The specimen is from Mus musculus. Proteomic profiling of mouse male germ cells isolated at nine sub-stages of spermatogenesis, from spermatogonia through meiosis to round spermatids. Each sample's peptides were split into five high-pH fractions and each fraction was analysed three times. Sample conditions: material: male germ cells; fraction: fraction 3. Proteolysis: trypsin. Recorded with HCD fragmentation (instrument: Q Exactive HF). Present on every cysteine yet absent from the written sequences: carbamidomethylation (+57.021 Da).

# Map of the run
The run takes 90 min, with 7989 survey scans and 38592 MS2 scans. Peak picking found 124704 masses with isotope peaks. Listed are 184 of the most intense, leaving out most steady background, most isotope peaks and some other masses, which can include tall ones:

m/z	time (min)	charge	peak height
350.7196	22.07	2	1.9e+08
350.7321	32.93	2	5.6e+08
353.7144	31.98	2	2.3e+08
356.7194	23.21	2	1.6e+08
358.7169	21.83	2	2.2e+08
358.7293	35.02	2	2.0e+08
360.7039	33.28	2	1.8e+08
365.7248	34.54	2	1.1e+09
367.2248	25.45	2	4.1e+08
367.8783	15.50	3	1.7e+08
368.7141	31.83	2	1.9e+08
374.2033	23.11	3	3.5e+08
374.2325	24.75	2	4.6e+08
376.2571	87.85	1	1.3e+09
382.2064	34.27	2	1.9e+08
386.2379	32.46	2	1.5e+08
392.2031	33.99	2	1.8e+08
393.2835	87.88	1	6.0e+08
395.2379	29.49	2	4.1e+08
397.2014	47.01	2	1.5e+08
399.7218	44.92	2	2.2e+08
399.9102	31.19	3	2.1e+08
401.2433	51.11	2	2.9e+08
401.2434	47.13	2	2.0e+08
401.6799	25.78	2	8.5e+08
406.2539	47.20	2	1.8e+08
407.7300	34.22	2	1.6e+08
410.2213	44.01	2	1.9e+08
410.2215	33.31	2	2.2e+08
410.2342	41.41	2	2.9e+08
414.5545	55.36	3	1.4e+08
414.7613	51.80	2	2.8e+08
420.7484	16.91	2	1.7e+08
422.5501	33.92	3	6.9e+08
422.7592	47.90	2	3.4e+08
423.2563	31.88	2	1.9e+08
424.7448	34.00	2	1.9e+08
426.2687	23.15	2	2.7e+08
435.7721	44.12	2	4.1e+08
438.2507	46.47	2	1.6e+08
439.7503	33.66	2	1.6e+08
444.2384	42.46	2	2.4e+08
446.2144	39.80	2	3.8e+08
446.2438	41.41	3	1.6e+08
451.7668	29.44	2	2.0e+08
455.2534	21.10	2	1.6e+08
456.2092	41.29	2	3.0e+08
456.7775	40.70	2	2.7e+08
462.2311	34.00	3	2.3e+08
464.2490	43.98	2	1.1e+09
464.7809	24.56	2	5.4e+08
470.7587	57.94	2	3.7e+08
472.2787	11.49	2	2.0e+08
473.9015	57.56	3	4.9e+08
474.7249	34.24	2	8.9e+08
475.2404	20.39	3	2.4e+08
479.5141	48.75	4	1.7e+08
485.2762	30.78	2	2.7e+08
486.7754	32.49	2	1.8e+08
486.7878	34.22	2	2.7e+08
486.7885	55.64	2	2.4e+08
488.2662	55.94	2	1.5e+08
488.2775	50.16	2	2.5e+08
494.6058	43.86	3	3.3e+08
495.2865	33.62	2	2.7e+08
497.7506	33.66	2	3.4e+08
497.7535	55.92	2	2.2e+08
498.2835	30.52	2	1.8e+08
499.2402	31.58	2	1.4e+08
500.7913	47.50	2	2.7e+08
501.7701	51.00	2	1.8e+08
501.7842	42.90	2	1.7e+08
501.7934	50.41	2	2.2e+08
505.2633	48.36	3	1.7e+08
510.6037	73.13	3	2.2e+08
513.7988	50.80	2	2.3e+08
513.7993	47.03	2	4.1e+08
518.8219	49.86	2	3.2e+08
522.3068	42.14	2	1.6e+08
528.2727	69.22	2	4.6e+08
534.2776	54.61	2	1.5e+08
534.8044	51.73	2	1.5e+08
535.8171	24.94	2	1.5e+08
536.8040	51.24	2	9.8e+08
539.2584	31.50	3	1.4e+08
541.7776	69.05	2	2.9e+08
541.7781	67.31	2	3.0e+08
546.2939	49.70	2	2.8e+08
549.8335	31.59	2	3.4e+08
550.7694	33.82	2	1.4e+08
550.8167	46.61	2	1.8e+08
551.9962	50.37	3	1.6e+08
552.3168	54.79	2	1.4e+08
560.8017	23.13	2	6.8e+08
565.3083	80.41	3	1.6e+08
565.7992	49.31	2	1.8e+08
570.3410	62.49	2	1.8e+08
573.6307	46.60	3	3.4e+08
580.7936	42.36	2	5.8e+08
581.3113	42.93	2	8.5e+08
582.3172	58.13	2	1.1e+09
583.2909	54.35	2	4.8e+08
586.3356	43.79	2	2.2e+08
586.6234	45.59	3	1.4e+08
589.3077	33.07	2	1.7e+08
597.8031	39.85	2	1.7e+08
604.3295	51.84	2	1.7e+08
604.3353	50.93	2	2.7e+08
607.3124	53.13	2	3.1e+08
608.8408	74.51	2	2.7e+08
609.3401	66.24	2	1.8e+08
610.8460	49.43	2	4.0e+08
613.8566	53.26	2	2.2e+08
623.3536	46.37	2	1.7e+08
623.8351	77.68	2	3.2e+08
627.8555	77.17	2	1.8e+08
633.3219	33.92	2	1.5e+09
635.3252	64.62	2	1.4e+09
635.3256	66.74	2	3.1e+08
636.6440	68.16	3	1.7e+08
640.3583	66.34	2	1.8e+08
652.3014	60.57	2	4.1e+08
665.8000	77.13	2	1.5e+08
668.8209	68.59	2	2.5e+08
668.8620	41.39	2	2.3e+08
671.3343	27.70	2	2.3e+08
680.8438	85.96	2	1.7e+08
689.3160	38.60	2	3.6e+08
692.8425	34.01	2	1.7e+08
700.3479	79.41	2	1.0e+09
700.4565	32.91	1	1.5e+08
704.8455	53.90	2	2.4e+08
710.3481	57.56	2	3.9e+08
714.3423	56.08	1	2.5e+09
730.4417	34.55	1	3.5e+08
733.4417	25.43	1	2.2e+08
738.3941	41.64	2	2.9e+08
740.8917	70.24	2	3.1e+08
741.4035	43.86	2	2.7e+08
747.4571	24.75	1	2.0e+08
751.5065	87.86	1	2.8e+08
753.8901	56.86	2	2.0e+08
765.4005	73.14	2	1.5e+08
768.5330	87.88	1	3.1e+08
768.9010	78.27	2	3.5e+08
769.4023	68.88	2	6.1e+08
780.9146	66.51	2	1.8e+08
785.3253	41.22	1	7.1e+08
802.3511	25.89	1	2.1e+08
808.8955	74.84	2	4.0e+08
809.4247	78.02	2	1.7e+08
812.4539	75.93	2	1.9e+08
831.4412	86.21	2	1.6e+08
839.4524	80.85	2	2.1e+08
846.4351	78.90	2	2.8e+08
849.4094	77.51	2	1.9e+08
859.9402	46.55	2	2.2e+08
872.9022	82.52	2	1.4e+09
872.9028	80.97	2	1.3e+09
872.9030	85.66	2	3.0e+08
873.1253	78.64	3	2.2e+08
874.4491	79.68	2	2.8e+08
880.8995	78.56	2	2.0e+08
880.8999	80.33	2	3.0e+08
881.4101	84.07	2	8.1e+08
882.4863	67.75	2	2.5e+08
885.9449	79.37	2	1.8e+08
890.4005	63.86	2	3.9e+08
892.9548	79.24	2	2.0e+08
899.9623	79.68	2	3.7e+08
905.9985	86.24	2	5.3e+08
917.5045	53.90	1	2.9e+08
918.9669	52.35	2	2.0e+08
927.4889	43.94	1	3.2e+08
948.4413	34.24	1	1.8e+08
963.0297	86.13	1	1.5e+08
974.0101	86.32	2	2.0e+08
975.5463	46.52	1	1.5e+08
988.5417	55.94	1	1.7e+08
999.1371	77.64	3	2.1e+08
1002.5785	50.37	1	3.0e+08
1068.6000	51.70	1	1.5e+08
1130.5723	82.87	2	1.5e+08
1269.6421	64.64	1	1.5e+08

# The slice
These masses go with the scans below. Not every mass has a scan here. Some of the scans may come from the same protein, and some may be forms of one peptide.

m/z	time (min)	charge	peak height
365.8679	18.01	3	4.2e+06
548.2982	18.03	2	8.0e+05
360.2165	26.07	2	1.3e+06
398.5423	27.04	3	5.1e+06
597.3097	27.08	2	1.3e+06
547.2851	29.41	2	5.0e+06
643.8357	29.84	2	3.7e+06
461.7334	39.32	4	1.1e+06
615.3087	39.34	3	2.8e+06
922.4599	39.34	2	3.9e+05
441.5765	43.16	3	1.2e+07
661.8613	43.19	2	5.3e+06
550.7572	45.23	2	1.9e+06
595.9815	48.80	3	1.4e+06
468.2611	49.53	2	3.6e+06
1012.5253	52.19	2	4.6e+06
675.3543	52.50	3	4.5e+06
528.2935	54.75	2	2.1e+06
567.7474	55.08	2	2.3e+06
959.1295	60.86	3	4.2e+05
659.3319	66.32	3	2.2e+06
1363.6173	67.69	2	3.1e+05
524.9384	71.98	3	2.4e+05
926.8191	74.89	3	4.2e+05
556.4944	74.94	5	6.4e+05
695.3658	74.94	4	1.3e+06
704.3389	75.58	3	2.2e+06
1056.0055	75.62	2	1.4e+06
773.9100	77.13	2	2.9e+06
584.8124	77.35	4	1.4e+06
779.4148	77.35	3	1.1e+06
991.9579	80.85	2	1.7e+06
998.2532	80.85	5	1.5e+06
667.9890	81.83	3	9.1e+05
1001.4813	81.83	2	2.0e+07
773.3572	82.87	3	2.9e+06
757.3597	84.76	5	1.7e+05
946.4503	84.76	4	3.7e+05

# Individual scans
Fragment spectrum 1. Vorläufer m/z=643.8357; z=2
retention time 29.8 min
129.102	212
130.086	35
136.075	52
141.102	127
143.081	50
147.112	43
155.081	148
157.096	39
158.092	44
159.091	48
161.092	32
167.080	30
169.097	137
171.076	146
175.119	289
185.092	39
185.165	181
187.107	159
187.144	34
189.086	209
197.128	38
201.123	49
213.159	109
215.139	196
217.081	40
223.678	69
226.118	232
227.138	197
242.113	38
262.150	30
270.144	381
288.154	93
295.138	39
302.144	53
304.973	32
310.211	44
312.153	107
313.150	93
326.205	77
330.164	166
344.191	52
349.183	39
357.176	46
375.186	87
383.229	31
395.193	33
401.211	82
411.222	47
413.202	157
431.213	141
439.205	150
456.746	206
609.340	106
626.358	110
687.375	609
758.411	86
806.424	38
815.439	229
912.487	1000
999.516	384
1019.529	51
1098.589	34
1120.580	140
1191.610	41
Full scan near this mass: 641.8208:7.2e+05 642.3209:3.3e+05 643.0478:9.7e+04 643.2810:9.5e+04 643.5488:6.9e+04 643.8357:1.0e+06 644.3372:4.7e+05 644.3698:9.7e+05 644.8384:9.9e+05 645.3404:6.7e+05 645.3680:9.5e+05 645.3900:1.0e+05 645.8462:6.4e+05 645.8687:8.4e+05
Top candidate: STVSPGAPQLSSR (confidence 99%)
Source protein: Centrosomal protein of 68 kDa (Cep68, Q8C0D9)
Ion assignments:
141.102  internal AP-28
155.081  internal PG
157.096  internal SP-28
158.092  y1-17
161.092  a2
167.080  internal SP-18
169.097  internal AP
171.076  b2-18
175.119  y1
185.092  internal SP
187.107  internal VS
189.086  b2
201.123  internal TV
226.118  internal PQ
242.113  internal SPG
262.150  y2
270.144  b3-18
288.154  b3
313.150  internal SPGA
344.191  y6(2+)
349.183  y3
357.176  b4-18
375.186  b4
456.746  y9(2+)
687.375  y6
758.411  y7
815.439  y8
912.487  y9
999.516  y10
1098.589  y11

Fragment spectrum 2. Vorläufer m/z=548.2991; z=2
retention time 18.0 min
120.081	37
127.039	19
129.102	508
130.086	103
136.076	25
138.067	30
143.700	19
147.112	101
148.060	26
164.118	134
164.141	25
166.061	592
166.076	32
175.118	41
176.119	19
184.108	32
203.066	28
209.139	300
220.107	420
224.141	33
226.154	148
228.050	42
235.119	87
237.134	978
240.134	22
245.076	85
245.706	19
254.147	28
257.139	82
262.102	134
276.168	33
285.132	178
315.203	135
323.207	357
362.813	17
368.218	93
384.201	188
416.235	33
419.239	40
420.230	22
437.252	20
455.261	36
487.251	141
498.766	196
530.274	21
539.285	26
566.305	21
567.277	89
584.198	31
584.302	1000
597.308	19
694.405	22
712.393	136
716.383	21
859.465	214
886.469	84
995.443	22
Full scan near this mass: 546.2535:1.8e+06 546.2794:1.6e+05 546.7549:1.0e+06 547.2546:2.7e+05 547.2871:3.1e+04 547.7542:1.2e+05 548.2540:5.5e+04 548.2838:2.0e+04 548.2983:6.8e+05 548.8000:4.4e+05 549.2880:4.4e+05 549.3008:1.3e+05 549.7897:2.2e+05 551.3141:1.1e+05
Top candidate: VHFKPPKNE (confidence 99%)
Source protein: Protein MIX23 (Mix23, Q8R3Q6)
Ion assignments:
120.081  Imm-F
148.060  y1
209.139  a2
226.154  internal KP
237.134  b2
245.076  y2-17
257.139  internal HF-28
262.102  y2
276.168  internal FK
285.132  internal HF
323.207  internal KPP
384.201  b3
437.252  internal PPKN
487.251  y4
498.766  y8(2+)
567.277  y5-17
584.302  y5
712.393  y6
859.465  y7

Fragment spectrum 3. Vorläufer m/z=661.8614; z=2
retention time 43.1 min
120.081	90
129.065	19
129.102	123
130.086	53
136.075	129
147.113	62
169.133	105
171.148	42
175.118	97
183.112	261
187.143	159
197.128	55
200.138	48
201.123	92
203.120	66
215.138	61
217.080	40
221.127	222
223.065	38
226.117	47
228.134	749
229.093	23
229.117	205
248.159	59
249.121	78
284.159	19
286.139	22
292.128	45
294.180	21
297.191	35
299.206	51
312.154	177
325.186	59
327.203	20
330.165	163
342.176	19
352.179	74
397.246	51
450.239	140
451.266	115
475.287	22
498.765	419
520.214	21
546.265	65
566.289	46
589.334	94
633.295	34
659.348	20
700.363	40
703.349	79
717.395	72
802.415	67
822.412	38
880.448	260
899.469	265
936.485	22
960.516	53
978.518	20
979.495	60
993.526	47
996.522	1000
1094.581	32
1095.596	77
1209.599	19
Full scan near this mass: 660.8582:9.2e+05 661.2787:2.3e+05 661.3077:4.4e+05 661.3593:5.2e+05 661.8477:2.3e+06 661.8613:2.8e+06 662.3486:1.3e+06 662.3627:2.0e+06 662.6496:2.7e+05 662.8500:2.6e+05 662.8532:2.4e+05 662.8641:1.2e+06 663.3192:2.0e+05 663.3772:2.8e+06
Top candidate: GAVVPPVHDIYR (confidence 99%)
Source protein: Cleavage stimulation factor subunit 3 (Cstf3, Q99LI7)
Ion assignments:
129.065  b2
136.075  Imm-Y
169.133  internal VP-28
175.118  y1
197.128  internal VP
200.138  a3
201.123  internal DI-28
228.134  b3
229.117  internal DI
294.180  internal VPP
299.206  a4
327.203  b4
450.239  y7(2+)
451.266  y3
498.765  y8(2+)
546.265  internal PPVHD
566.289  y4
659.348  internal PPVHDI
703.349  y5
802.415  y6
899.469  y7
978.518  y8-18
979.495  y8-17
996.522  y8
1095.596  y9

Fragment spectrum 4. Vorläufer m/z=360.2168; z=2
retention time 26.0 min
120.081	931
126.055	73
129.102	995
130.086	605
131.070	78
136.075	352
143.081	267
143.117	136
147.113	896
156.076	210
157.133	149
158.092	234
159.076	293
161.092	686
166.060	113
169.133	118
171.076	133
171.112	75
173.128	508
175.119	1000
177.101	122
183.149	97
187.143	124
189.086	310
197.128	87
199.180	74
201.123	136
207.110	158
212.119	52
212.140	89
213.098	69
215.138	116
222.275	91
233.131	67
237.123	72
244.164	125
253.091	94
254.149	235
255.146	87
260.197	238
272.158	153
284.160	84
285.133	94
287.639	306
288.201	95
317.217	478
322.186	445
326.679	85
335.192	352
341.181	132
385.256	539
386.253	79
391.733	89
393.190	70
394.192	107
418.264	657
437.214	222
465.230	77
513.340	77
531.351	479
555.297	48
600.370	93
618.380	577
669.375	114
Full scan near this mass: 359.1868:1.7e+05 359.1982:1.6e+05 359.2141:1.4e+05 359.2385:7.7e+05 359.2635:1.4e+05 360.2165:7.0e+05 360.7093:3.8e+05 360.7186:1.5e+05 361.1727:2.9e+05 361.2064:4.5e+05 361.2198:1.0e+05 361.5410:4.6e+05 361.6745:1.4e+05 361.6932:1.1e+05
Top candidate: TSLTGLK (confidence 99%)
Source protein: Centrosomal protein of 68 kDa (Cep68, Q8C0D9)
Ion assignments:
129.102  y1-18
130.086  y1-17
147.113  y1
161.092  a2
171.076  b2-18
189.086  b2
201.123  y4-17(2+)
254.149  internal LTG-18
260.197  y2
272.158  internal LTG
284.160  b3-18
317.217  y3
418.264  y4
513.340  y5-18
531.351  y5
600.370  y6-18
618.380  y6

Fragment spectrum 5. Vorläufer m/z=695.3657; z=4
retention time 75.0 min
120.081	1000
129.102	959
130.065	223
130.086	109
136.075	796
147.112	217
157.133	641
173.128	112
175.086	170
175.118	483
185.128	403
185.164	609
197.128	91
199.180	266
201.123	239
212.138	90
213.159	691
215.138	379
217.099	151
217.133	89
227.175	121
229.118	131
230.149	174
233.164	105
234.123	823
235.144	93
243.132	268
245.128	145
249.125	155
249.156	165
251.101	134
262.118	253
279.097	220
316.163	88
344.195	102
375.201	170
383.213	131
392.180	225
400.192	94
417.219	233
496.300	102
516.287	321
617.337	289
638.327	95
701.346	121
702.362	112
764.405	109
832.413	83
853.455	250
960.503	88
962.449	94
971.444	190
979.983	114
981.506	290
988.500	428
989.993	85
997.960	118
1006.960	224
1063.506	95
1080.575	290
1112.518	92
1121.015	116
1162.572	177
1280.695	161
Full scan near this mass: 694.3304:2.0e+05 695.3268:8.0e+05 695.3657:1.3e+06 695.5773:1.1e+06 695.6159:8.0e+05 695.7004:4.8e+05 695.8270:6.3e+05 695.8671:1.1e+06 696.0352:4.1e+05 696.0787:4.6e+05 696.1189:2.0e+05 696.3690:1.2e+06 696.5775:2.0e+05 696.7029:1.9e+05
Top candidate: ALIEFTKPFVEEVISDKENKENAK (confidence 90%)
Source protein: Glomulin (Glmn, Q8BZM1)
Ion assignments:
120.081  Imm-F
129.102  y1-18
130.086  y1-17
147.112  y1
157.133  a2
185.128  b2
201.123  y2-17
344.195  internal PFV
638.327  y11(2+)
701.346  internal PFVEEV
832.413  y7
960.503  y8
979.983  y17-17(2+)
988.500  y17(2+)
1162.572  y10

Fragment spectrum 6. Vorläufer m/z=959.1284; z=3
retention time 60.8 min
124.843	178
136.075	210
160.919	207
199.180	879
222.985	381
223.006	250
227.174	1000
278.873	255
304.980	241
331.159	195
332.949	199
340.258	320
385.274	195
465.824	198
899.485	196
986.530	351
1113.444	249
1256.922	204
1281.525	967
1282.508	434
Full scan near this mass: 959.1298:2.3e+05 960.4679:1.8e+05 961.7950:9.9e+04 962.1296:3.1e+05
Top candidate: LILLYHPDKQSADVPAGTMEECMQK isolated at M+1 (confidence 60%)
Source protein: DnaJ homolog subfamily C member 24 (Dnajc24, Q91ZF0), if the peptide is right
Ion assignments:
136.075  Imm-Y
199.180  a2
227.174  b2
340.258  b3
1113.444  y9
1281.525  y11

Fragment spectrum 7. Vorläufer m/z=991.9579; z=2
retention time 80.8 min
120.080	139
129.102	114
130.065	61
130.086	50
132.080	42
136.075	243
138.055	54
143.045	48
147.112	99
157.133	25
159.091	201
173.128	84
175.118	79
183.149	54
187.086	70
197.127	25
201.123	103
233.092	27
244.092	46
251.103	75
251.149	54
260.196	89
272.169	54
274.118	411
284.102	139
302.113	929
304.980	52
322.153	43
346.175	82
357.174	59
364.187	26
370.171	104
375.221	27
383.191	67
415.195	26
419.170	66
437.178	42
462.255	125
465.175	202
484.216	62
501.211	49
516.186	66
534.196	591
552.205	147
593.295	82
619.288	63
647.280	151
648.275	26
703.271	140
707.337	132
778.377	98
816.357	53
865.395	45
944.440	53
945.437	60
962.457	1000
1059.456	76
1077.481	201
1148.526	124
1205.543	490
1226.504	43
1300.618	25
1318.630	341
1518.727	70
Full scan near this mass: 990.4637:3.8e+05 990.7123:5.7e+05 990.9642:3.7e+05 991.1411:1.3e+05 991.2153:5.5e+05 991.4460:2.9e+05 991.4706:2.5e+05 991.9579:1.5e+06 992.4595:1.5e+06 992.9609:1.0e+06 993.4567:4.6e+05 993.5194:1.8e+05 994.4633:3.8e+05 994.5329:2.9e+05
Top candidate: DWYSILGADPSANMSDLK (confidence 99%)
Source protein: DnaJ homolog subfamily C member 24 (Dnajc24, Q91ZF0)
Ion assignments:
129.102  y1-18
130.086  y1-17
136.075  Imm-Y
147.112  y1
159.091  Imm-W
173.128  internal SI-28
201.123  internal SI
233.092  internal YS-18
244.092  internal GAD
251.103  internal YS
260.196  y2
274.118  a2
284.102  b2-18
302.113  b2
346.175  internal YSI-18
357.174  internal LGAD
364.187  internal YSI
370.171  internal PSAN
375.221  y3
437.178  a3
462.255  y4
465.175  b3
501.211  internal PSANM
534.196  b4-18
552.205  b4
593.295  y5
647.280  b5-18
707.337  y6
778.377  b6
865.395  y8
944.440  y9-18
945.437  y9-17
962.457  y9
1077.481  y10
1148.526  y11
1205.543  b11
1300.618  y13-18
1318.630  y13
1518.727  y15

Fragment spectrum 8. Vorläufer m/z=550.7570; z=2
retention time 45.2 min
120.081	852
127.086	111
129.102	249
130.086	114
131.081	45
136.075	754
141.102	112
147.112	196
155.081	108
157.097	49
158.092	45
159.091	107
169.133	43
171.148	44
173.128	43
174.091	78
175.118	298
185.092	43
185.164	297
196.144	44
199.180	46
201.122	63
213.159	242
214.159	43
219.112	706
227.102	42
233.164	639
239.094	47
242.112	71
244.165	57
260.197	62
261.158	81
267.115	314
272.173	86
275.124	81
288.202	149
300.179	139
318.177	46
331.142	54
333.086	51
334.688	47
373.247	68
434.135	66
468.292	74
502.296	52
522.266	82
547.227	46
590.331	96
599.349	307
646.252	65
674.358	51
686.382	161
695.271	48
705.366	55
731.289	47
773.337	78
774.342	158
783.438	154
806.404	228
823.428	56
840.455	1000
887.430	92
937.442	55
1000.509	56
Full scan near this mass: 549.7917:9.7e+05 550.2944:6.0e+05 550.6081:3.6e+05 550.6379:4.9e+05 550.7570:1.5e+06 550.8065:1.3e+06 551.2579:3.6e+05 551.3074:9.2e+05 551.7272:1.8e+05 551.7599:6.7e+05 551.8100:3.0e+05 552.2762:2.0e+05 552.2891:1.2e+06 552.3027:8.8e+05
Top candidate: YMTDGCLLK (confidence 99%)
Source protein: Probable ATP-dependent RNA helicase DHX40 (Dhx40, Q6PE54)
Ion assignments:
129.102  y1-18
130.086  y1-17
136.075  Imm-Y
147.112  y1
260.197  y2
267.115  a2
590.331  y5
705.366  y6
806.404  y7
937.442  y8
Likely also present: FIGPSPEVVR [z=2] - y1 175.118, b2 261.158, y4 502.296, y5 599.349, y6 686.382, y7 783.438, y8 840.455

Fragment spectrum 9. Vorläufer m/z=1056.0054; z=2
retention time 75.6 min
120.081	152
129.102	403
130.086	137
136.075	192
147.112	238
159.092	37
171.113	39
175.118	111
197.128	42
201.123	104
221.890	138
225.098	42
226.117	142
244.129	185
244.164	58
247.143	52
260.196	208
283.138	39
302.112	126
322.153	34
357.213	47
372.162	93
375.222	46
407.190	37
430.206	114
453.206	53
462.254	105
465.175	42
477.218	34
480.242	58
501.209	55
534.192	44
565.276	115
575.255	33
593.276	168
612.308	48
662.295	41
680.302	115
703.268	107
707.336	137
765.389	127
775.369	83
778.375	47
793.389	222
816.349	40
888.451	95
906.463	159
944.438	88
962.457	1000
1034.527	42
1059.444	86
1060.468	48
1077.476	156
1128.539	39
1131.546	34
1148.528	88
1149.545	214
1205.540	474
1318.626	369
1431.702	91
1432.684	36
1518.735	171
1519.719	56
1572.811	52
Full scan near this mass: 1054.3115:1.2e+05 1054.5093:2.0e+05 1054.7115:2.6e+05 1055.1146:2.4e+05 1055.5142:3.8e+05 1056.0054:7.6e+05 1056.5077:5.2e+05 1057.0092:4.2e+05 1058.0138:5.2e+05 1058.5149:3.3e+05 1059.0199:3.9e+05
Against scan 7, this peptide measures about 128.09 Da heavier. Recurring here: that scan's y2, y3, y4, y6, y9, y10, y11 and y13. Moved by the same mass: that scan's b2 to 430.206 (b3 here), b3 to 593.276 (b4 here), b4 to 680.302 (b5 here), b6 to 906.463 (b7 here).
Top candidate: KDWYSILGADPSANMSDLK (confidence 99%)
Source protein: DnaJ homolog subfamily C member 24 (Dnajc24, Q91ZF0)
Ion assignments:
129.102  y1-18
130.086  y1-17
136.075  Imm-Y
147.112  y1
159.092  Imm-W
171.113  internal LG
201.123  internal SI
226.117  b2-18
244.129  b2
260.196  y2
302.112  internal DW
357.213  y3-18
375.222  y3
430.206  b3
462.254  y4
465.175  internal DWY
501.209  internal PSANM
565.276  a4
575.255  b4-18
593.276  b4
662.295  b5-18
680.302  b5
707.336  y6
765.389  a6
775.369  b6-18
778.375  y7
793.389  b6
888.451  b7-18
906.463  b7
944.438  y9-18
962.457  y9
1034.527  b9
1060.468  y10-17
1077.476  y10
1131.546  b10-18
1148.528  y11
1149.545  b10
1205.540  y12
1318.626  y13
1431.702  y14

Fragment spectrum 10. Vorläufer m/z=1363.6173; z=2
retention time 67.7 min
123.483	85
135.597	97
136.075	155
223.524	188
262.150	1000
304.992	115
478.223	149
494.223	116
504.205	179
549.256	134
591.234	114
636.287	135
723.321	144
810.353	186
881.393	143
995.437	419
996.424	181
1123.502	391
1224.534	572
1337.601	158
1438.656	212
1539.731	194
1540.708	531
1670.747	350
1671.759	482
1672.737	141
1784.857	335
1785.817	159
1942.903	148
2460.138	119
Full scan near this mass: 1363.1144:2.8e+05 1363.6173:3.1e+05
Top candidate: ETAGYSSSSALMTTLTQNASSSATDSR isolated at M+2 (confidence 99%)
Source protein: Inhibitor of growth protein 3 (Ing3, Q8VEK6)
Ion assignments:
136.075  Imm-Y
262.150  y2
478.223  y4
504.205  b5-18
549.256  y5
591.234  b6-18
636.287  y6
723.321  y7
810.353  y8
881.393  y9
995.437  y10
1123.502  y11
1224.534  y12
1337.601  y13
1438.656  y14
1539.731  y15
1670.747  y16
1671.759  y16 M+1

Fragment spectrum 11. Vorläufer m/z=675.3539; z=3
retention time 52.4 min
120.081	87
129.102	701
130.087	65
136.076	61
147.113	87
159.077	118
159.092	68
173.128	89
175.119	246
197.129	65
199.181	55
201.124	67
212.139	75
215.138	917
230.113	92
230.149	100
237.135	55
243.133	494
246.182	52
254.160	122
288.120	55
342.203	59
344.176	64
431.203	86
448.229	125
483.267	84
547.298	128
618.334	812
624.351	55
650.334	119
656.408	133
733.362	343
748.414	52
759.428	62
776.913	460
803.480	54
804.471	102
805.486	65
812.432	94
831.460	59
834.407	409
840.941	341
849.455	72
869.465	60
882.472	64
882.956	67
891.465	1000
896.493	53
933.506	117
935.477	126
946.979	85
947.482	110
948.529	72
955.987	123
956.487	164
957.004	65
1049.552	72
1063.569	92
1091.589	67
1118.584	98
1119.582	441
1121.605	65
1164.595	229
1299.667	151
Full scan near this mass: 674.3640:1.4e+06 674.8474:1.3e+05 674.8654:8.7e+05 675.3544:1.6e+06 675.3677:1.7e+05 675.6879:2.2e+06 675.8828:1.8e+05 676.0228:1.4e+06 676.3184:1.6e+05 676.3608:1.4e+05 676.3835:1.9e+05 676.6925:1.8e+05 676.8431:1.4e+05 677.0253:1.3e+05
Top candidate: LETGAPRPPATVTN[Deamidated]AVSWR (confidence 99%)
Source protein: AP-1 complex subunit mu-1 (Ap1m1, P35585)
Ion assignments:
159.077  internal TG
159.092  Imm-W
173.128  internal TV-28
175.119  y1
201.124  internal TV
215.138  a2
230.113  internal TGA
243.133  b2
254.160  internal PR
288.120  internal ETG
431.203  y3-17
448.229  y3
547.298  y4
618.334  y5
650.334  y12(2+)
733.362  y6
776.913  y14(2+)
812.432  y15(2+)
834.407  y7
840.941  y16(2+)
882.956  y17-17(2+)
891.465  y17(2+)
946.979  y18-18(2+)
947.482  y18-17(2+)
955.987  y18(2+)
956.487  y18(2+) M+1
1091.589  b11
1299.667  y12

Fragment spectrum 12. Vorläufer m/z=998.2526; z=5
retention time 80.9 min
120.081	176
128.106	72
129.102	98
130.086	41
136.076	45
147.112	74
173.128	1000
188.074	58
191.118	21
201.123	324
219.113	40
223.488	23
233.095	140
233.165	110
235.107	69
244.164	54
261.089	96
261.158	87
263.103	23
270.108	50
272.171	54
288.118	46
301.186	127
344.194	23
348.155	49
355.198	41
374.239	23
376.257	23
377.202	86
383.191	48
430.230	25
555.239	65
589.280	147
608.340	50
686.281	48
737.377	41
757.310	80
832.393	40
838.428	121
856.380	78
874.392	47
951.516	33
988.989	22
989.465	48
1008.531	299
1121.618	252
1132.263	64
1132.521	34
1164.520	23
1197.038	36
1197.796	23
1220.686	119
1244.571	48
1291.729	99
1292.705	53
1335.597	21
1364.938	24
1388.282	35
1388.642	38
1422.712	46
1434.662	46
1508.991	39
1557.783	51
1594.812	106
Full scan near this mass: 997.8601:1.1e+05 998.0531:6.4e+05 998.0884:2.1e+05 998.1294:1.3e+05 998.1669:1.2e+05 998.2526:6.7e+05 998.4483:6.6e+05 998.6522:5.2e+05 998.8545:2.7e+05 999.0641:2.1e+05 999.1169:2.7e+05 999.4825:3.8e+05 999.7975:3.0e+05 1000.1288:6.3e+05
Top candidate: unassigned

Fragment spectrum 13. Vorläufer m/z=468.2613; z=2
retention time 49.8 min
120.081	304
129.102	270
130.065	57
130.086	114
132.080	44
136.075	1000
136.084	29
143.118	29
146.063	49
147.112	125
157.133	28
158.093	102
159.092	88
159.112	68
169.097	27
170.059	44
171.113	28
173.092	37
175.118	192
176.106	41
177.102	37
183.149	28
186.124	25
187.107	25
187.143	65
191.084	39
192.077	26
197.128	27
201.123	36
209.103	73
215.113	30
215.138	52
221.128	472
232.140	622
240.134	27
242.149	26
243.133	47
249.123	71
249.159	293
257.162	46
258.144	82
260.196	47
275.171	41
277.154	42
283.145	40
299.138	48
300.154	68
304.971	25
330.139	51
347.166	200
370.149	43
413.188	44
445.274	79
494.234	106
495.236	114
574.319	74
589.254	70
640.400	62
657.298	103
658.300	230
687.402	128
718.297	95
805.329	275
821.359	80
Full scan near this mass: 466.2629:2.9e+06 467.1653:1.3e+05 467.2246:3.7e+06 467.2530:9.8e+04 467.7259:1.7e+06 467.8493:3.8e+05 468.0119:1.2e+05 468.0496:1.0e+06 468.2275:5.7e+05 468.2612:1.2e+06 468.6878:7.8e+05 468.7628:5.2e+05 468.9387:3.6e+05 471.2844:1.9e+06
Top candidate: TFLEGLQK (confidence 99%)
Source protein: RecQ-mediated genome instability protein 1 (Rmi1, Q9D4G9)
Ion assignments:
120.081  Imm-F
129.102  y1-18
130.086  y1-17
147.112  y1
221.128  a2
249.123  b2
257.162  y2-18
258.144  y2-17
275.171  y2
300.154  internal LEG
445.274  y4
574.319  y5
687.402  y6

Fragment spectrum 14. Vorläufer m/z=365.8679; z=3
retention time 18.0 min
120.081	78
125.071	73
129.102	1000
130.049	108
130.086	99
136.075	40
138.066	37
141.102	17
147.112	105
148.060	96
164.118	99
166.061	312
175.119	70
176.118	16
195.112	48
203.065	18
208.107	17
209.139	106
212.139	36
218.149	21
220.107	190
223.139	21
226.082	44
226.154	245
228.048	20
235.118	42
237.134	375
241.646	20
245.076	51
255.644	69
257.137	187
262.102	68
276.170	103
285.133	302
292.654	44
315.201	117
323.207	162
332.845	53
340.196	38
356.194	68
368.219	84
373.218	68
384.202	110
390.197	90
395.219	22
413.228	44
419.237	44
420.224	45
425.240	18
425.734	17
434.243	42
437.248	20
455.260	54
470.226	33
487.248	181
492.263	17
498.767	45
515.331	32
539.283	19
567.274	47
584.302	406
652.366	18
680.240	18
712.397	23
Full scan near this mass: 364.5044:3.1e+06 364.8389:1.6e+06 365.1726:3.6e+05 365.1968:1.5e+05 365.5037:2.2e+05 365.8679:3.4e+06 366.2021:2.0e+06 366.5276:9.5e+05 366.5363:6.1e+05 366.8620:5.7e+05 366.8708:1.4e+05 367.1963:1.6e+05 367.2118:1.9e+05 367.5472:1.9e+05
The same neutral mass as scan 2, in a different charge state and at about the same time. The peaks in common include scan 2's b2, b3, y1, y2, y4, y5, y6 and y8(2+).
Top candidate: VHFKPPKNE (confidence 99%)
Source protein: Protein MIX23 (Mix23, Q8R3Q6)
Ion assignments:
120.081  Imm-F
130.049  y1-18
148.060  y1
209.139  a2
237.134  b2
245.076  y2-17
262.102  y2
292.654  y5(2+)
323.207  internal KPP
332.845  y8(3+)
340.196  internal PKN
384.202  b3
390.197  y3
413.228  internal HFK
437.248  internal PPKN
470.226  y4-17
487.248  y4
498.767  y8(2+)
567.274  y5-17
584.302  y5
712.397  y6

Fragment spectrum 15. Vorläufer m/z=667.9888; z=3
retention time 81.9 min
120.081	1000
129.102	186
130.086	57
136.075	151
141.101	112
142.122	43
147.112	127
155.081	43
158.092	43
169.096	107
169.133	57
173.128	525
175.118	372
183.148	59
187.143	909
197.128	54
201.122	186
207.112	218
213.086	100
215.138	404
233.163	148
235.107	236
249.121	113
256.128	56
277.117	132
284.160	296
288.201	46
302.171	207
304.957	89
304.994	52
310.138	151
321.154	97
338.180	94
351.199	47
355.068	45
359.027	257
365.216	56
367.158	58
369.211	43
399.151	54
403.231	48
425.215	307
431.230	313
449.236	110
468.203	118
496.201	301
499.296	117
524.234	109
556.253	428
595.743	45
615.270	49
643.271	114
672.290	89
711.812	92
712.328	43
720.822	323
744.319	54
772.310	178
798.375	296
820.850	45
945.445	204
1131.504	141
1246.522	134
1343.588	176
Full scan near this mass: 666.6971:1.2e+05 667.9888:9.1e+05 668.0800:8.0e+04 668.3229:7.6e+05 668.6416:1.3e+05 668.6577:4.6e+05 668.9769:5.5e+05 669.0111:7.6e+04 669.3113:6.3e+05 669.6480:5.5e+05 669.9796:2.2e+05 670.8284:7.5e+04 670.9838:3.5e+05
Top candidate: TISFIPPDGEFELMSYR (confidence 99%)
Source protein: AP-1 complex subunit mu-1 (Ap1m1, P35585)
Ion assignments:
120.081  Imm-F
136.075  Imm-Y
158.092  y1-17
173.128  internal IS-28
175.118  y1
187.143  a2
197.128  b2-18
201.122  internal IS
207.112  internal SF-28
213.086  internal PD
215.138  b2
235.107  internal SF
249.121  internal EF-28
277.117  internal EF
284.160  b3-18
302.171  b3
310.138  internal PPD
321.154  y2-17
338.180  y2
367.158  internal PPDG
399.151  internal PDGE
425.215  y3
431.230  b4-18
449.236  b4
496.201  internal PPDGE
556.253  y4
643.271  internal PPDGEF
672.290  y11(2+)
711.812  y12-18(2+)
720.822  y12(2+)
798.375  y6
945.445  y7
1131.504  y9
1246.522  y10
1343.588  y11

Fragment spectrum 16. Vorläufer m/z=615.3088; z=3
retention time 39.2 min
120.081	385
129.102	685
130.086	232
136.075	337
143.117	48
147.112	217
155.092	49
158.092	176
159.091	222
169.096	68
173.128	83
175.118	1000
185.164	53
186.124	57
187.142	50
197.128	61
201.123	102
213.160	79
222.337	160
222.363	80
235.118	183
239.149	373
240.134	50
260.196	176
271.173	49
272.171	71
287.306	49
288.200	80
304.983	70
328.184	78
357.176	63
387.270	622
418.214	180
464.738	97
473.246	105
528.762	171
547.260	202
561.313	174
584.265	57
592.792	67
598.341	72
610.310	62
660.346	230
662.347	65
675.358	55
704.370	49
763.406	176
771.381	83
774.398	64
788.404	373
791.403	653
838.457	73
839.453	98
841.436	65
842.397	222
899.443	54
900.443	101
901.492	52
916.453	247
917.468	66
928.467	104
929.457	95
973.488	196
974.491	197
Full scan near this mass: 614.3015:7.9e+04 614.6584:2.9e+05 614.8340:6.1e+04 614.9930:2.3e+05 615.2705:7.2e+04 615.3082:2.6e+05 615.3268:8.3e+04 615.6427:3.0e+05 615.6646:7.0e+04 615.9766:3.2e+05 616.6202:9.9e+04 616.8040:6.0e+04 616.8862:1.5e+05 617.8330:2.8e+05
Top candidate: RLQYTEHQQLEGWR (confidence 99%)
Source protein: Alpha-globin transcription factor CP2 (Tfcp2, Q9ERA0)
Ion assignments:
136.075  Imm-Y
158.092  y1-17
159.091  Imm-W
175.118  y1
418.214  y3
464.738  b7(2+)
528.762  b8(2+)
547.260  y4
561.313  b4
592.792  b9(2+)
660.346  y5
763.406  a6
771.381  y6-17
788.404  y6
791.403  b6
899.443  y7-17
916.453  y7
928.467  b7

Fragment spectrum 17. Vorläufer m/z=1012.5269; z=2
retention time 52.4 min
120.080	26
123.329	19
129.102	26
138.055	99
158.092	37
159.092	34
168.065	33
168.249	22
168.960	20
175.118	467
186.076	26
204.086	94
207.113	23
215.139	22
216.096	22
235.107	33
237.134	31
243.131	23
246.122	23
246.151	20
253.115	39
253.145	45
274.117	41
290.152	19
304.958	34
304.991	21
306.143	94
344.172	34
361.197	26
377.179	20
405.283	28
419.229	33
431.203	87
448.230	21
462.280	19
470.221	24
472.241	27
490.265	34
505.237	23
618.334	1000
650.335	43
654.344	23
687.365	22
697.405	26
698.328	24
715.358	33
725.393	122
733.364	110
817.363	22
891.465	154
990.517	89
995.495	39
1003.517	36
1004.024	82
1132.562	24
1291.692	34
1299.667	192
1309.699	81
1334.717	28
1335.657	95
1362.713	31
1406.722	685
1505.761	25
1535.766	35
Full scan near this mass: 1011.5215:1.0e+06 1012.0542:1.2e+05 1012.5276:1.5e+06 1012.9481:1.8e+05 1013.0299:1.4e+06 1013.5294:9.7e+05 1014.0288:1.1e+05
Same neutral mass as scan 11, at another charge and at about the same time. Recurring here: that scan's b2, y1, y3, y5, y6, y12, y12(2+) and y17(2+).
Top candidate: LETGAPRPPATVTN[Deamidated]AVSWR (confidence 99%)
Source protein: AP-1 complex subunit mu-1 (Ap1m1, P35585)
Ion assignments:
158.092  y1-17
159.092  Imm-W
175.118  y1
215.139  a2
243.131  b2
246.122  internal SW-28
274.117  internal SW
344.172  y2-17
361.197  y2
431.203  y3-17
448.230  y3
472.241  b5
618.334  y5
650.335  y12(2+)
715.358  y6-18
725.393  b7
733.364  y6
891.465  y17(2+)
990.517  b10
1003.517  precursor-18(2+)
1004.024  precursor-17(2+)
1291.692  b13
1299.667  y12
1406.722  b14

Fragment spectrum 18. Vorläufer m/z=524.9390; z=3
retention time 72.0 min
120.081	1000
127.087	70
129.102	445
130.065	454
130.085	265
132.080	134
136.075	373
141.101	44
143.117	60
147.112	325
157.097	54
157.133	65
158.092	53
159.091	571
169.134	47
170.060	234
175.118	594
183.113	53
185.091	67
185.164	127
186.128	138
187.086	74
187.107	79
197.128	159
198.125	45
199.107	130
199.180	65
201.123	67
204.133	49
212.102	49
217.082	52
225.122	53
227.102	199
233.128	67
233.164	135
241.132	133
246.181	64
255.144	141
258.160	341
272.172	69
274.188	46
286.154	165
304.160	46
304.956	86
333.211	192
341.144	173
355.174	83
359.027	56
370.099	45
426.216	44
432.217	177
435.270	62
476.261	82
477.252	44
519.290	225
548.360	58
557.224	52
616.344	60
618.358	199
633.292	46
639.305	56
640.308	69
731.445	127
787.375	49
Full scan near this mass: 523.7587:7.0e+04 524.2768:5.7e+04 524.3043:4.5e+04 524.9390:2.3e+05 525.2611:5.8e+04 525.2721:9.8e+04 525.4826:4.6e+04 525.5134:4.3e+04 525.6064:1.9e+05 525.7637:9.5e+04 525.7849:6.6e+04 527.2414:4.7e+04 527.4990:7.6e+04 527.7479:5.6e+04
Top candidate: WVPENSEIVWSVK (confidence 99%)
Source protein: AP-1 complex subunit mu-1 (Ap1m1, P35585)
Ion assignments:
129.102  y1-18
130.085  y1-17
147.112  y1
159.091  Imm-W
246.181  y2
258.160  a2
286.154  b2
333.211  y3
341.144  internal PEN
519.290  y4
618.358  y5
731.445  y6

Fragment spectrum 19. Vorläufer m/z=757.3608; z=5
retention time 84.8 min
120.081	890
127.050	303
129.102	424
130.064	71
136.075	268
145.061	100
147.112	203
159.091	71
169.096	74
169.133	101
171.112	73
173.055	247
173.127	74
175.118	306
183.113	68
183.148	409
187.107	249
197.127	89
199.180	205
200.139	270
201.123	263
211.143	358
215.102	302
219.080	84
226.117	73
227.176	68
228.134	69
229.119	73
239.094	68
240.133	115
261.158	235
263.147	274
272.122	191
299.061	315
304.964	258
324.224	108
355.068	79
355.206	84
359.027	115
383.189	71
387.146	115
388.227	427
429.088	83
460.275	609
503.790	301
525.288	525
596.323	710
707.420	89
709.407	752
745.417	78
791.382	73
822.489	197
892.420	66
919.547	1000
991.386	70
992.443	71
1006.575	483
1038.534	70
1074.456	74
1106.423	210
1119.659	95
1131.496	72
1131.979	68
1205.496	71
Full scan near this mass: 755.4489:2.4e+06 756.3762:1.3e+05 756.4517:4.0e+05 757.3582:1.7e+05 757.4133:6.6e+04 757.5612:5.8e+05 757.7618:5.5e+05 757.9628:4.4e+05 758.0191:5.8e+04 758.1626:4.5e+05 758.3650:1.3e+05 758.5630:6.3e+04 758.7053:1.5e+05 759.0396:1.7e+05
Top candidate: GDVDMSEVEHFMPILMEKEEEGMLSPILAHGGVR (confidence 90%)
Source protein: AP-1 complex subunit mu-1 (Ap1m1, P35585)
Ion assignments:
120.081  Imm-F
145.061  a2
173.055  b2
173.127  internal LS-28
175.118  y1
183.113  internal LS-18
183.148  internal PI-28
187.107  internal DV-28
199.180  internal IL-28
201.123  internal LS
211.143  internal PI
215.102  internal DV
219.080  internal MS
227.176  internal IL
229.119  internal EV
263.147  y5(2+)
272.122  b3
324.224  internal PIL
355.206  y7(2+)
387.146  b4
388.227  y4
460.275  y9(2+)
503.790  y10(2+)
525.288  y5
596.323  y6
709.407  y7
822.489  y8
919.547  y9
1006.575  y10
1119.659  y11

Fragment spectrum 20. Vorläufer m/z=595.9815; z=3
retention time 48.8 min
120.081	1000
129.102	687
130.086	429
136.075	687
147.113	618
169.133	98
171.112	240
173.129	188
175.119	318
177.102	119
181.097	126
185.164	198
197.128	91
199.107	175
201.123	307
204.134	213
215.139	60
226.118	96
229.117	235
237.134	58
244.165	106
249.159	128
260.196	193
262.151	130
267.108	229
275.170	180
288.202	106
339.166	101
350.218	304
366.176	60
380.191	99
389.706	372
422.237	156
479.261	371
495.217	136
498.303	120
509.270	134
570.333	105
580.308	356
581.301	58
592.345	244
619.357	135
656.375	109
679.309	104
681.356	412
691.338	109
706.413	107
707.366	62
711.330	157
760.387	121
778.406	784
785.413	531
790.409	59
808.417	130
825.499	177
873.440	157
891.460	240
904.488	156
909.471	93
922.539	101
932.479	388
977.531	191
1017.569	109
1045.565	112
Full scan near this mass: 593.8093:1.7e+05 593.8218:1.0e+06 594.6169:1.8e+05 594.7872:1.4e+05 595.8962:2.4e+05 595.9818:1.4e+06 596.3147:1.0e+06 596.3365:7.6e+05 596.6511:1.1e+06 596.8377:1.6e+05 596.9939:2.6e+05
Top candidate: IVHELN[Deamidated]TTVPTASFAGK (confidence 99%)
Source protein: Protein MIX23 (Mix23, Q8R3Q6)
Ion assignments:
120.081  Imm-F
129.102  y1-18
130.086  y1-17
147.113  y1
169.133  internal VP-28
171.112  internal PT-28
173.129  internal TV-28
181.097  internal PT-18
185.164  a2
197.128  internal VP
199.107  internal PT
201.123  internal TV
204.134  y2
229.117  internal LN[Deamidated]
237.134  internal VH
267.108  internal HE
275.170  y3
350.218  b3
366.176  internal VHE
380.191  internal HEL
389.706  y8(2+)
422.237  y4
479.261  b4
495.217  internal HELN[Deamidated]
509.270  y5
580.308  y6
592.345  b5
681.356  y7
707.366  b6
778.406  y8
790.409  b7-18
808.417  b7
891.460  b8-18
909.471  b8

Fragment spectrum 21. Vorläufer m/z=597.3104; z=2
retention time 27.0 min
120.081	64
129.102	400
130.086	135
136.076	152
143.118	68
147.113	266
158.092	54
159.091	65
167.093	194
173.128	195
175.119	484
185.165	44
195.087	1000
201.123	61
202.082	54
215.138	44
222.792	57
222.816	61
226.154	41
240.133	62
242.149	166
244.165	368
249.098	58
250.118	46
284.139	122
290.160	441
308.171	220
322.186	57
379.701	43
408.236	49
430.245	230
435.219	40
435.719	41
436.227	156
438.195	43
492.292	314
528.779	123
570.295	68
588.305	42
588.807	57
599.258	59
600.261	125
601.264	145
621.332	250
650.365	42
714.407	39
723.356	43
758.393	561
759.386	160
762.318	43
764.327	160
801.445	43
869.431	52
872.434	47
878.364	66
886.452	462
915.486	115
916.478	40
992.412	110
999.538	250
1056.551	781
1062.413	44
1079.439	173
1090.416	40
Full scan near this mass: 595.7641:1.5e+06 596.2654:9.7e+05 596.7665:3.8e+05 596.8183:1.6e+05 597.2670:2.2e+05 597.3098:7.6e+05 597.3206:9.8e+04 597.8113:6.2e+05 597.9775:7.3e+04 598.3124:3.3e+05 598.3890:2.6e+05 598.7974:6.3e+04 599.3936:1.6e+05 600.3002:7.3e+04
Top candidate: HGLQHEGIFR (confidence 99%)
Source protein: SLIT-ROBO Rho GTPase-activating protein 2 (Srgap2, Q91Z67)
Ion assignments:
120.081  Imm-F
158.092  y1-17
167.093  a2
175.119  y1
195.087  b2
242.149  internal LQ
290.160  b3-18
308.171  b3
322.186  y2
379.701  y6(2+)
408.236  a4
435.219  y7-17(2+)
435.719  y7-17(2+) M+1
436.227  b4
492.292  y4
528.779  y9(2+)
588.305  precursor-18(2+)
588.807  precursor-18(2+) M+1
621.332  y5
758.393  y6
869.431  y7-17
872.434  b8
886.452  y7
999.538  y8
1056.551  y9

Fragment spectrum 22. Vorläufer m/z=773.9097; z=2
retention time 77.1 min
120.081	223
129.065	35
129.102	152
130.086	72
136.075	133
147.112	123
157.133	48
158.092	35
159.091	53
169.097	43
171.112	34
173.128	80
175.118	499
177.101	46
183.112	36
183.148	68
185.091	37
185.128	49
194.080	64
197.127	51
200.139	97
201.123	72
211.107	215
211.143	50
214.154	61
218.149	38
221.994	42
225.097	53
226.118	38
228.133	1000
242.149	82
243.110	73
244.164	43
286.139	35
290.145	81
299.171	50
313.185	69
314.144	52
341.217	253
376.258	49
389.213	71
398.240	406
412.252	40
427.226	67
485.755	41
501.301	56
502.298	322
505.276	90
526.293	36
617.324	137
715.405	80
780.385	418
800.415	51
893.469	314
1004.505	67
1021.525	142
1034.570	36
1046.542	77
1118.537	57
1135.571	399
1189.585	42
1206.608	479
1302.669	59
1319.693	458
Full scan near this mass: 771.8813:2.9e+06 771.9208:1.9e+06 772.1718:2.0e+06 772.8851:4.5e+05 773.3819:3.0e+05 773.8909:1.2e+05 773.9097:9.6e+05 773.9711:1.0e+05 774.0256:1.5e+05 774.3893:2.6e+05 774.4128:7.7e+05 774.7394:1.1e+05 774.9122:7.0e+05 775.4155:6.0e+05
Top candidate: VQLANQIYDLVDR (confidence 99%)
Source protein: Inhibitor of growth protein 3 (Ing3, Q8VEK6)
Ion assignments:
136.075  Imm-Y
157.133  internal LA-28
158.092  y1-17
175.118  y1
185.128  internal LA
200.139  a2
211.107  b2-17
214.154  internal QL-28
228.133  b2
242.149  internal QL
243.110  internal NQ
290.145  y2
299.171  internal LAN
313.185  internal QLA
314.144  internal ANQ
341.217  b3
389.213  y3
412.252  b4
427.226  internal QLAN
502.298  y4
526.293  b5
617.324  y5
780.385  y6
893.469  y7
1004.505  y8-17
1021.525  y8
1118.537  y9-17
1135.571  y9
1189.585  y10-17
1206.608  y10
1302.669  y11-17
1319.693  y11

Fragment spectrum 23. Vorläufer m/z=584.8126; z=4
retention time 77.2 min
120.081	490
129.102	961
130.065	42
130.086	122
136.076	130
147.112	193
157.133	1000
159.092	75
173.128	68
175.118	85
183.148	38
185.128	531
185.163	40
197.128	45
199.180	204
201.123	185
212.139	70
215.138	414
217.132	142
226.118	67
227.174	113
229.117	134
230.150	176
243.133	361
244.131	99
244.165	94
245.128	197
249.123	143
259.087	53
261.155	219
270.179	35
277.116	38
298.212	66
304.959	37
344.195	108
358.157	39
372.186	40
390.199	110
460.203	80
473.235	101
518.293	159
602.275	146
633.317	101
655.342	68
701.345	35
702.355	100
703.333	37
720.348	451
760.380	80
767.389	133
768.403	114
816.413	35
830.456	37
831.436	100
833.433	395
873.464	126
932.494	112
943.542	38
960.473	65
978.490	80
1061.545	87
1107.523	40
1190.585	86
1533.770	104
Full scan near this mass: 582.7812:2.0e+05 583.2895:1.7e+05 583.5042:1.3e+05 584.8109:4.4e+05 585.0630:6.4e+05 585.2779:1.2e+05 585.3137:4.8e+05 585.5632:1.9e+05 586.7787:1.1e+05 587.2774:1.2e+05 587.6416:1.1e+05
Against scan 5, this peptide measures about 442.21 Da lighter. The peaks in common include scan 5's b2 and y1. Shifted by that mass, divided by the ion's charge: that scan's y7 to 390.199 (y3 here), y8 to 518.293 (y4 here), y10 to 720.348 (y6 here), y17(2+) to 767.389 (y13(2+) here).
Top candidate: ALIEFTKPFVEEVISDKENK (confidence 99%)
Source protein: Glomulin (Glmn, Q8BZM1)
Ion assignments:
120.081  Imm-F
129.102  y1-18
130.086  y1-17
147.112  y1
157.133  a2
173.128  internal IS-28
185.128  b2
199.180  internal LI-28
201.123  internal IS
212.139  internal TK-18
215.138  internal IE-28
217.132  internal PF-28
227.174  internal LI
229.117  internal VE
230.150  internal TK
243.133  internal IE
244.131  y2-17
245.128  internal PF
249.123  internal FT
261.155  y2
277.116  internal EF
298.212  b3
344.195  internal PFV
358.157  internal VEE
372.186  y3-18
390.199  y3
460.203  internal SDKE
473.235  internal PFVE
518.293  y4
633.317  y5
701.345  internal PFVEEV
720.348  y6
767.389  y13(2+)
816.413  y7-17
831.436  y14(2+)
833.433  y7
932.494  y8
1061.545  y9
1190.585  y10
1533.770  y13

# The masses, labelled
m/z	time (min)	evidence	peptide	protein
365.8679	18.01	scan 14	VHFKPPKNE	Mix23
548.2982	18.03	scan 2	VHFKPPKNE	Mix23
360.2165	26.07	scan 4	TSLTGLK	Cep68
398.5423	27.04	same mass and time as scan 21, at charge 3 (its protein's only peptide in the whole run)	HGLQHEGIFR	Srgap2 (rests on one peptide)
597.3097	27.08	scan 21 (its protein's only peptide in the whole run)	HGLQHEGIFR	Srgap2 (rests on one peptide)
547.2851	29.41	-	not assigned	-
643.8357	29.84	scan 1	STVSPGAPQLSSR	Cep68
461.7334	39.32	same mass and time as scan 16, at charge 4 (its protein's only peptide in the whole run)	RLQYTEHQQLEGWR	Tfcp2 (rests on one peptide)
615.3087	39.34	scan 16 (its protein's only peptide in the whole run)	RLQYTEHQQLEGWR	Tfcp2 (rests on one peptide)
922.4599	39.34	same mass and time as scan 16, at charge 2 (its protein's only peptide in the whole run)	RLQYTEHQQLEGWR	Tfcp2 (rests on one peptide)
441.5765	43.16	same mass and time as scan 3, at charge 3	GAVVPPVHDIYR	Cstf3
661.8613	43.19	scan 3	GAVVPPVHDIYR	Cstf3
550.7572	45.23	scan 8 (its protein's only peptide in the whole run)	YMTDGCLLK	Dhx40 (rests on one peptide)
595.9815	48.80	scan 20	IVHELN[Deamidated]TTVPTASFAGK	Mix23
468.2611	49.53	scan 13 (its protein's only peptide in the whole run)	TFLEGLQK	Rmi1 (rests on one peptide)
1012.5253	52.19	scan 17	LETGAPRPPATVTN[Deamidated]AVSWR	Ap1m1
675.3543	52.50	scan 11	LETGAPRPPATVTN[Deamidated]AVSWR	Ap1m1
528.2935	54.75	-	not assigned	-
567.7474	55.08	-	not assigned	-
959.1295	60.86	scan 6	LILLYHPDKQSADVPAGTMEECMQK isolated at M+1 (uncertain)	Dnajc24, if the peptide is right
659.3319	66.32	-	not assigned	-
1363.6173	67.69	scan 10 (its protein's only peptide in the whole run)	ETAGYSSSSALMTTLTQNASSSATDSR isolated at M+2	Ing3 (rests on one peptide)
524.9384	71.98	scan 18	WVPENSEIVWSVK	Ap1m1
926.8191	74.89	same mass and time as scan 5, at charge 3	ALIEFTKPFVEEVISDKENKENAK	Glmn
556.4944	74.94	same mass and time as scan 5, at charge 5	ALIEFTKPFVEEVISDKENKENAK	Glmn
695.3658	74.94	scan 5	ALIEFTKPFVEEVISDKENKENAK	Glmn
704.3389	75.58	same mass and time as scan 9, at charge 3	KDWYSILGADPSANMSDLK	Dnajc24
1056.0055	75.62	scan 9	KDWYSILGADPSANMSDLK	Dnajc24
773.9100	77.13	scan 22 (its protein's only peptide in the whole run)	VQLANQIYDLVDR	Ing3 (rests on one peptide)
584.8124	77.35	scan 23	ALIEFTKPFVEEVISDKENK	Glmn
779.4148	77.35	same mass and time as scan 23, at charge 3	ALIEFTKPFVEEVISDKENK	Glmn
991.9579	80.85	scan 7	DWYSILGADPSANMSDLK	Dnajc24
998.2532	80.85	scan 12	not assigned	-
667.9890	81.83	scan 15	TISFIPPDGEFELMSYR	Ap1m1
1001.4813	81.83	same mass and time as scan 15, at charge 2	TISFIPPDGEFELMSYR	Ap1m1
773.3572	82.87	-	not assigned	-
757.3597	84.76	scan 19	GDVDMSEVEHFMPILMEKEEEGMLSPILAHGGVR	Ap1m1
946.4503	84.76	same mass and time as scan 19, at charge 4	GDVDMSEVEHFMPILMEKEEEGMLSPILAHGGVR	Ap1m1

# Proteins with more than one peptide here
- Scans 1 and 4: 2 peptides of Centrosomal protein of 68 kDa (Cep68, Q8C0D9). These scans cover residues 168-180 and 633-639 of its 733 residues.
- Scans 2, 14 and 20: 2 peptides of Protein MIX23 (Mix23, Q8R3Q6). These scans cover residues 30-46 and 136-144 of its 144 residues.
- Scans 5 and 23: 2 peptides of Glomulin (Glmn, Q8BZM1). These scans cover residues 179-202 of its 596 residues.
- Scans 7 and 9: 2 peptides of DnaJ homolog subfamily C member 24 (Dnajc24, Q91ZF0). These scans cover residues 9-27 of its 148 residues. Scan 6 may belong here too.
- Scans 10 and 22: 2 peptides of Inhibitor of growth protein 3 (Ing3, Q8VEK6). These scans cover residues 80-92 and 271-297 of its 421 residues.
- Scans 11, 15, 17, 18 and 19: 4 peptides of AP-1 complex subunit mu-1 (Ap1m1, P35585). These scans cover residues 23-56, 142-160, 252-268 and 334-346 of its 423 residues.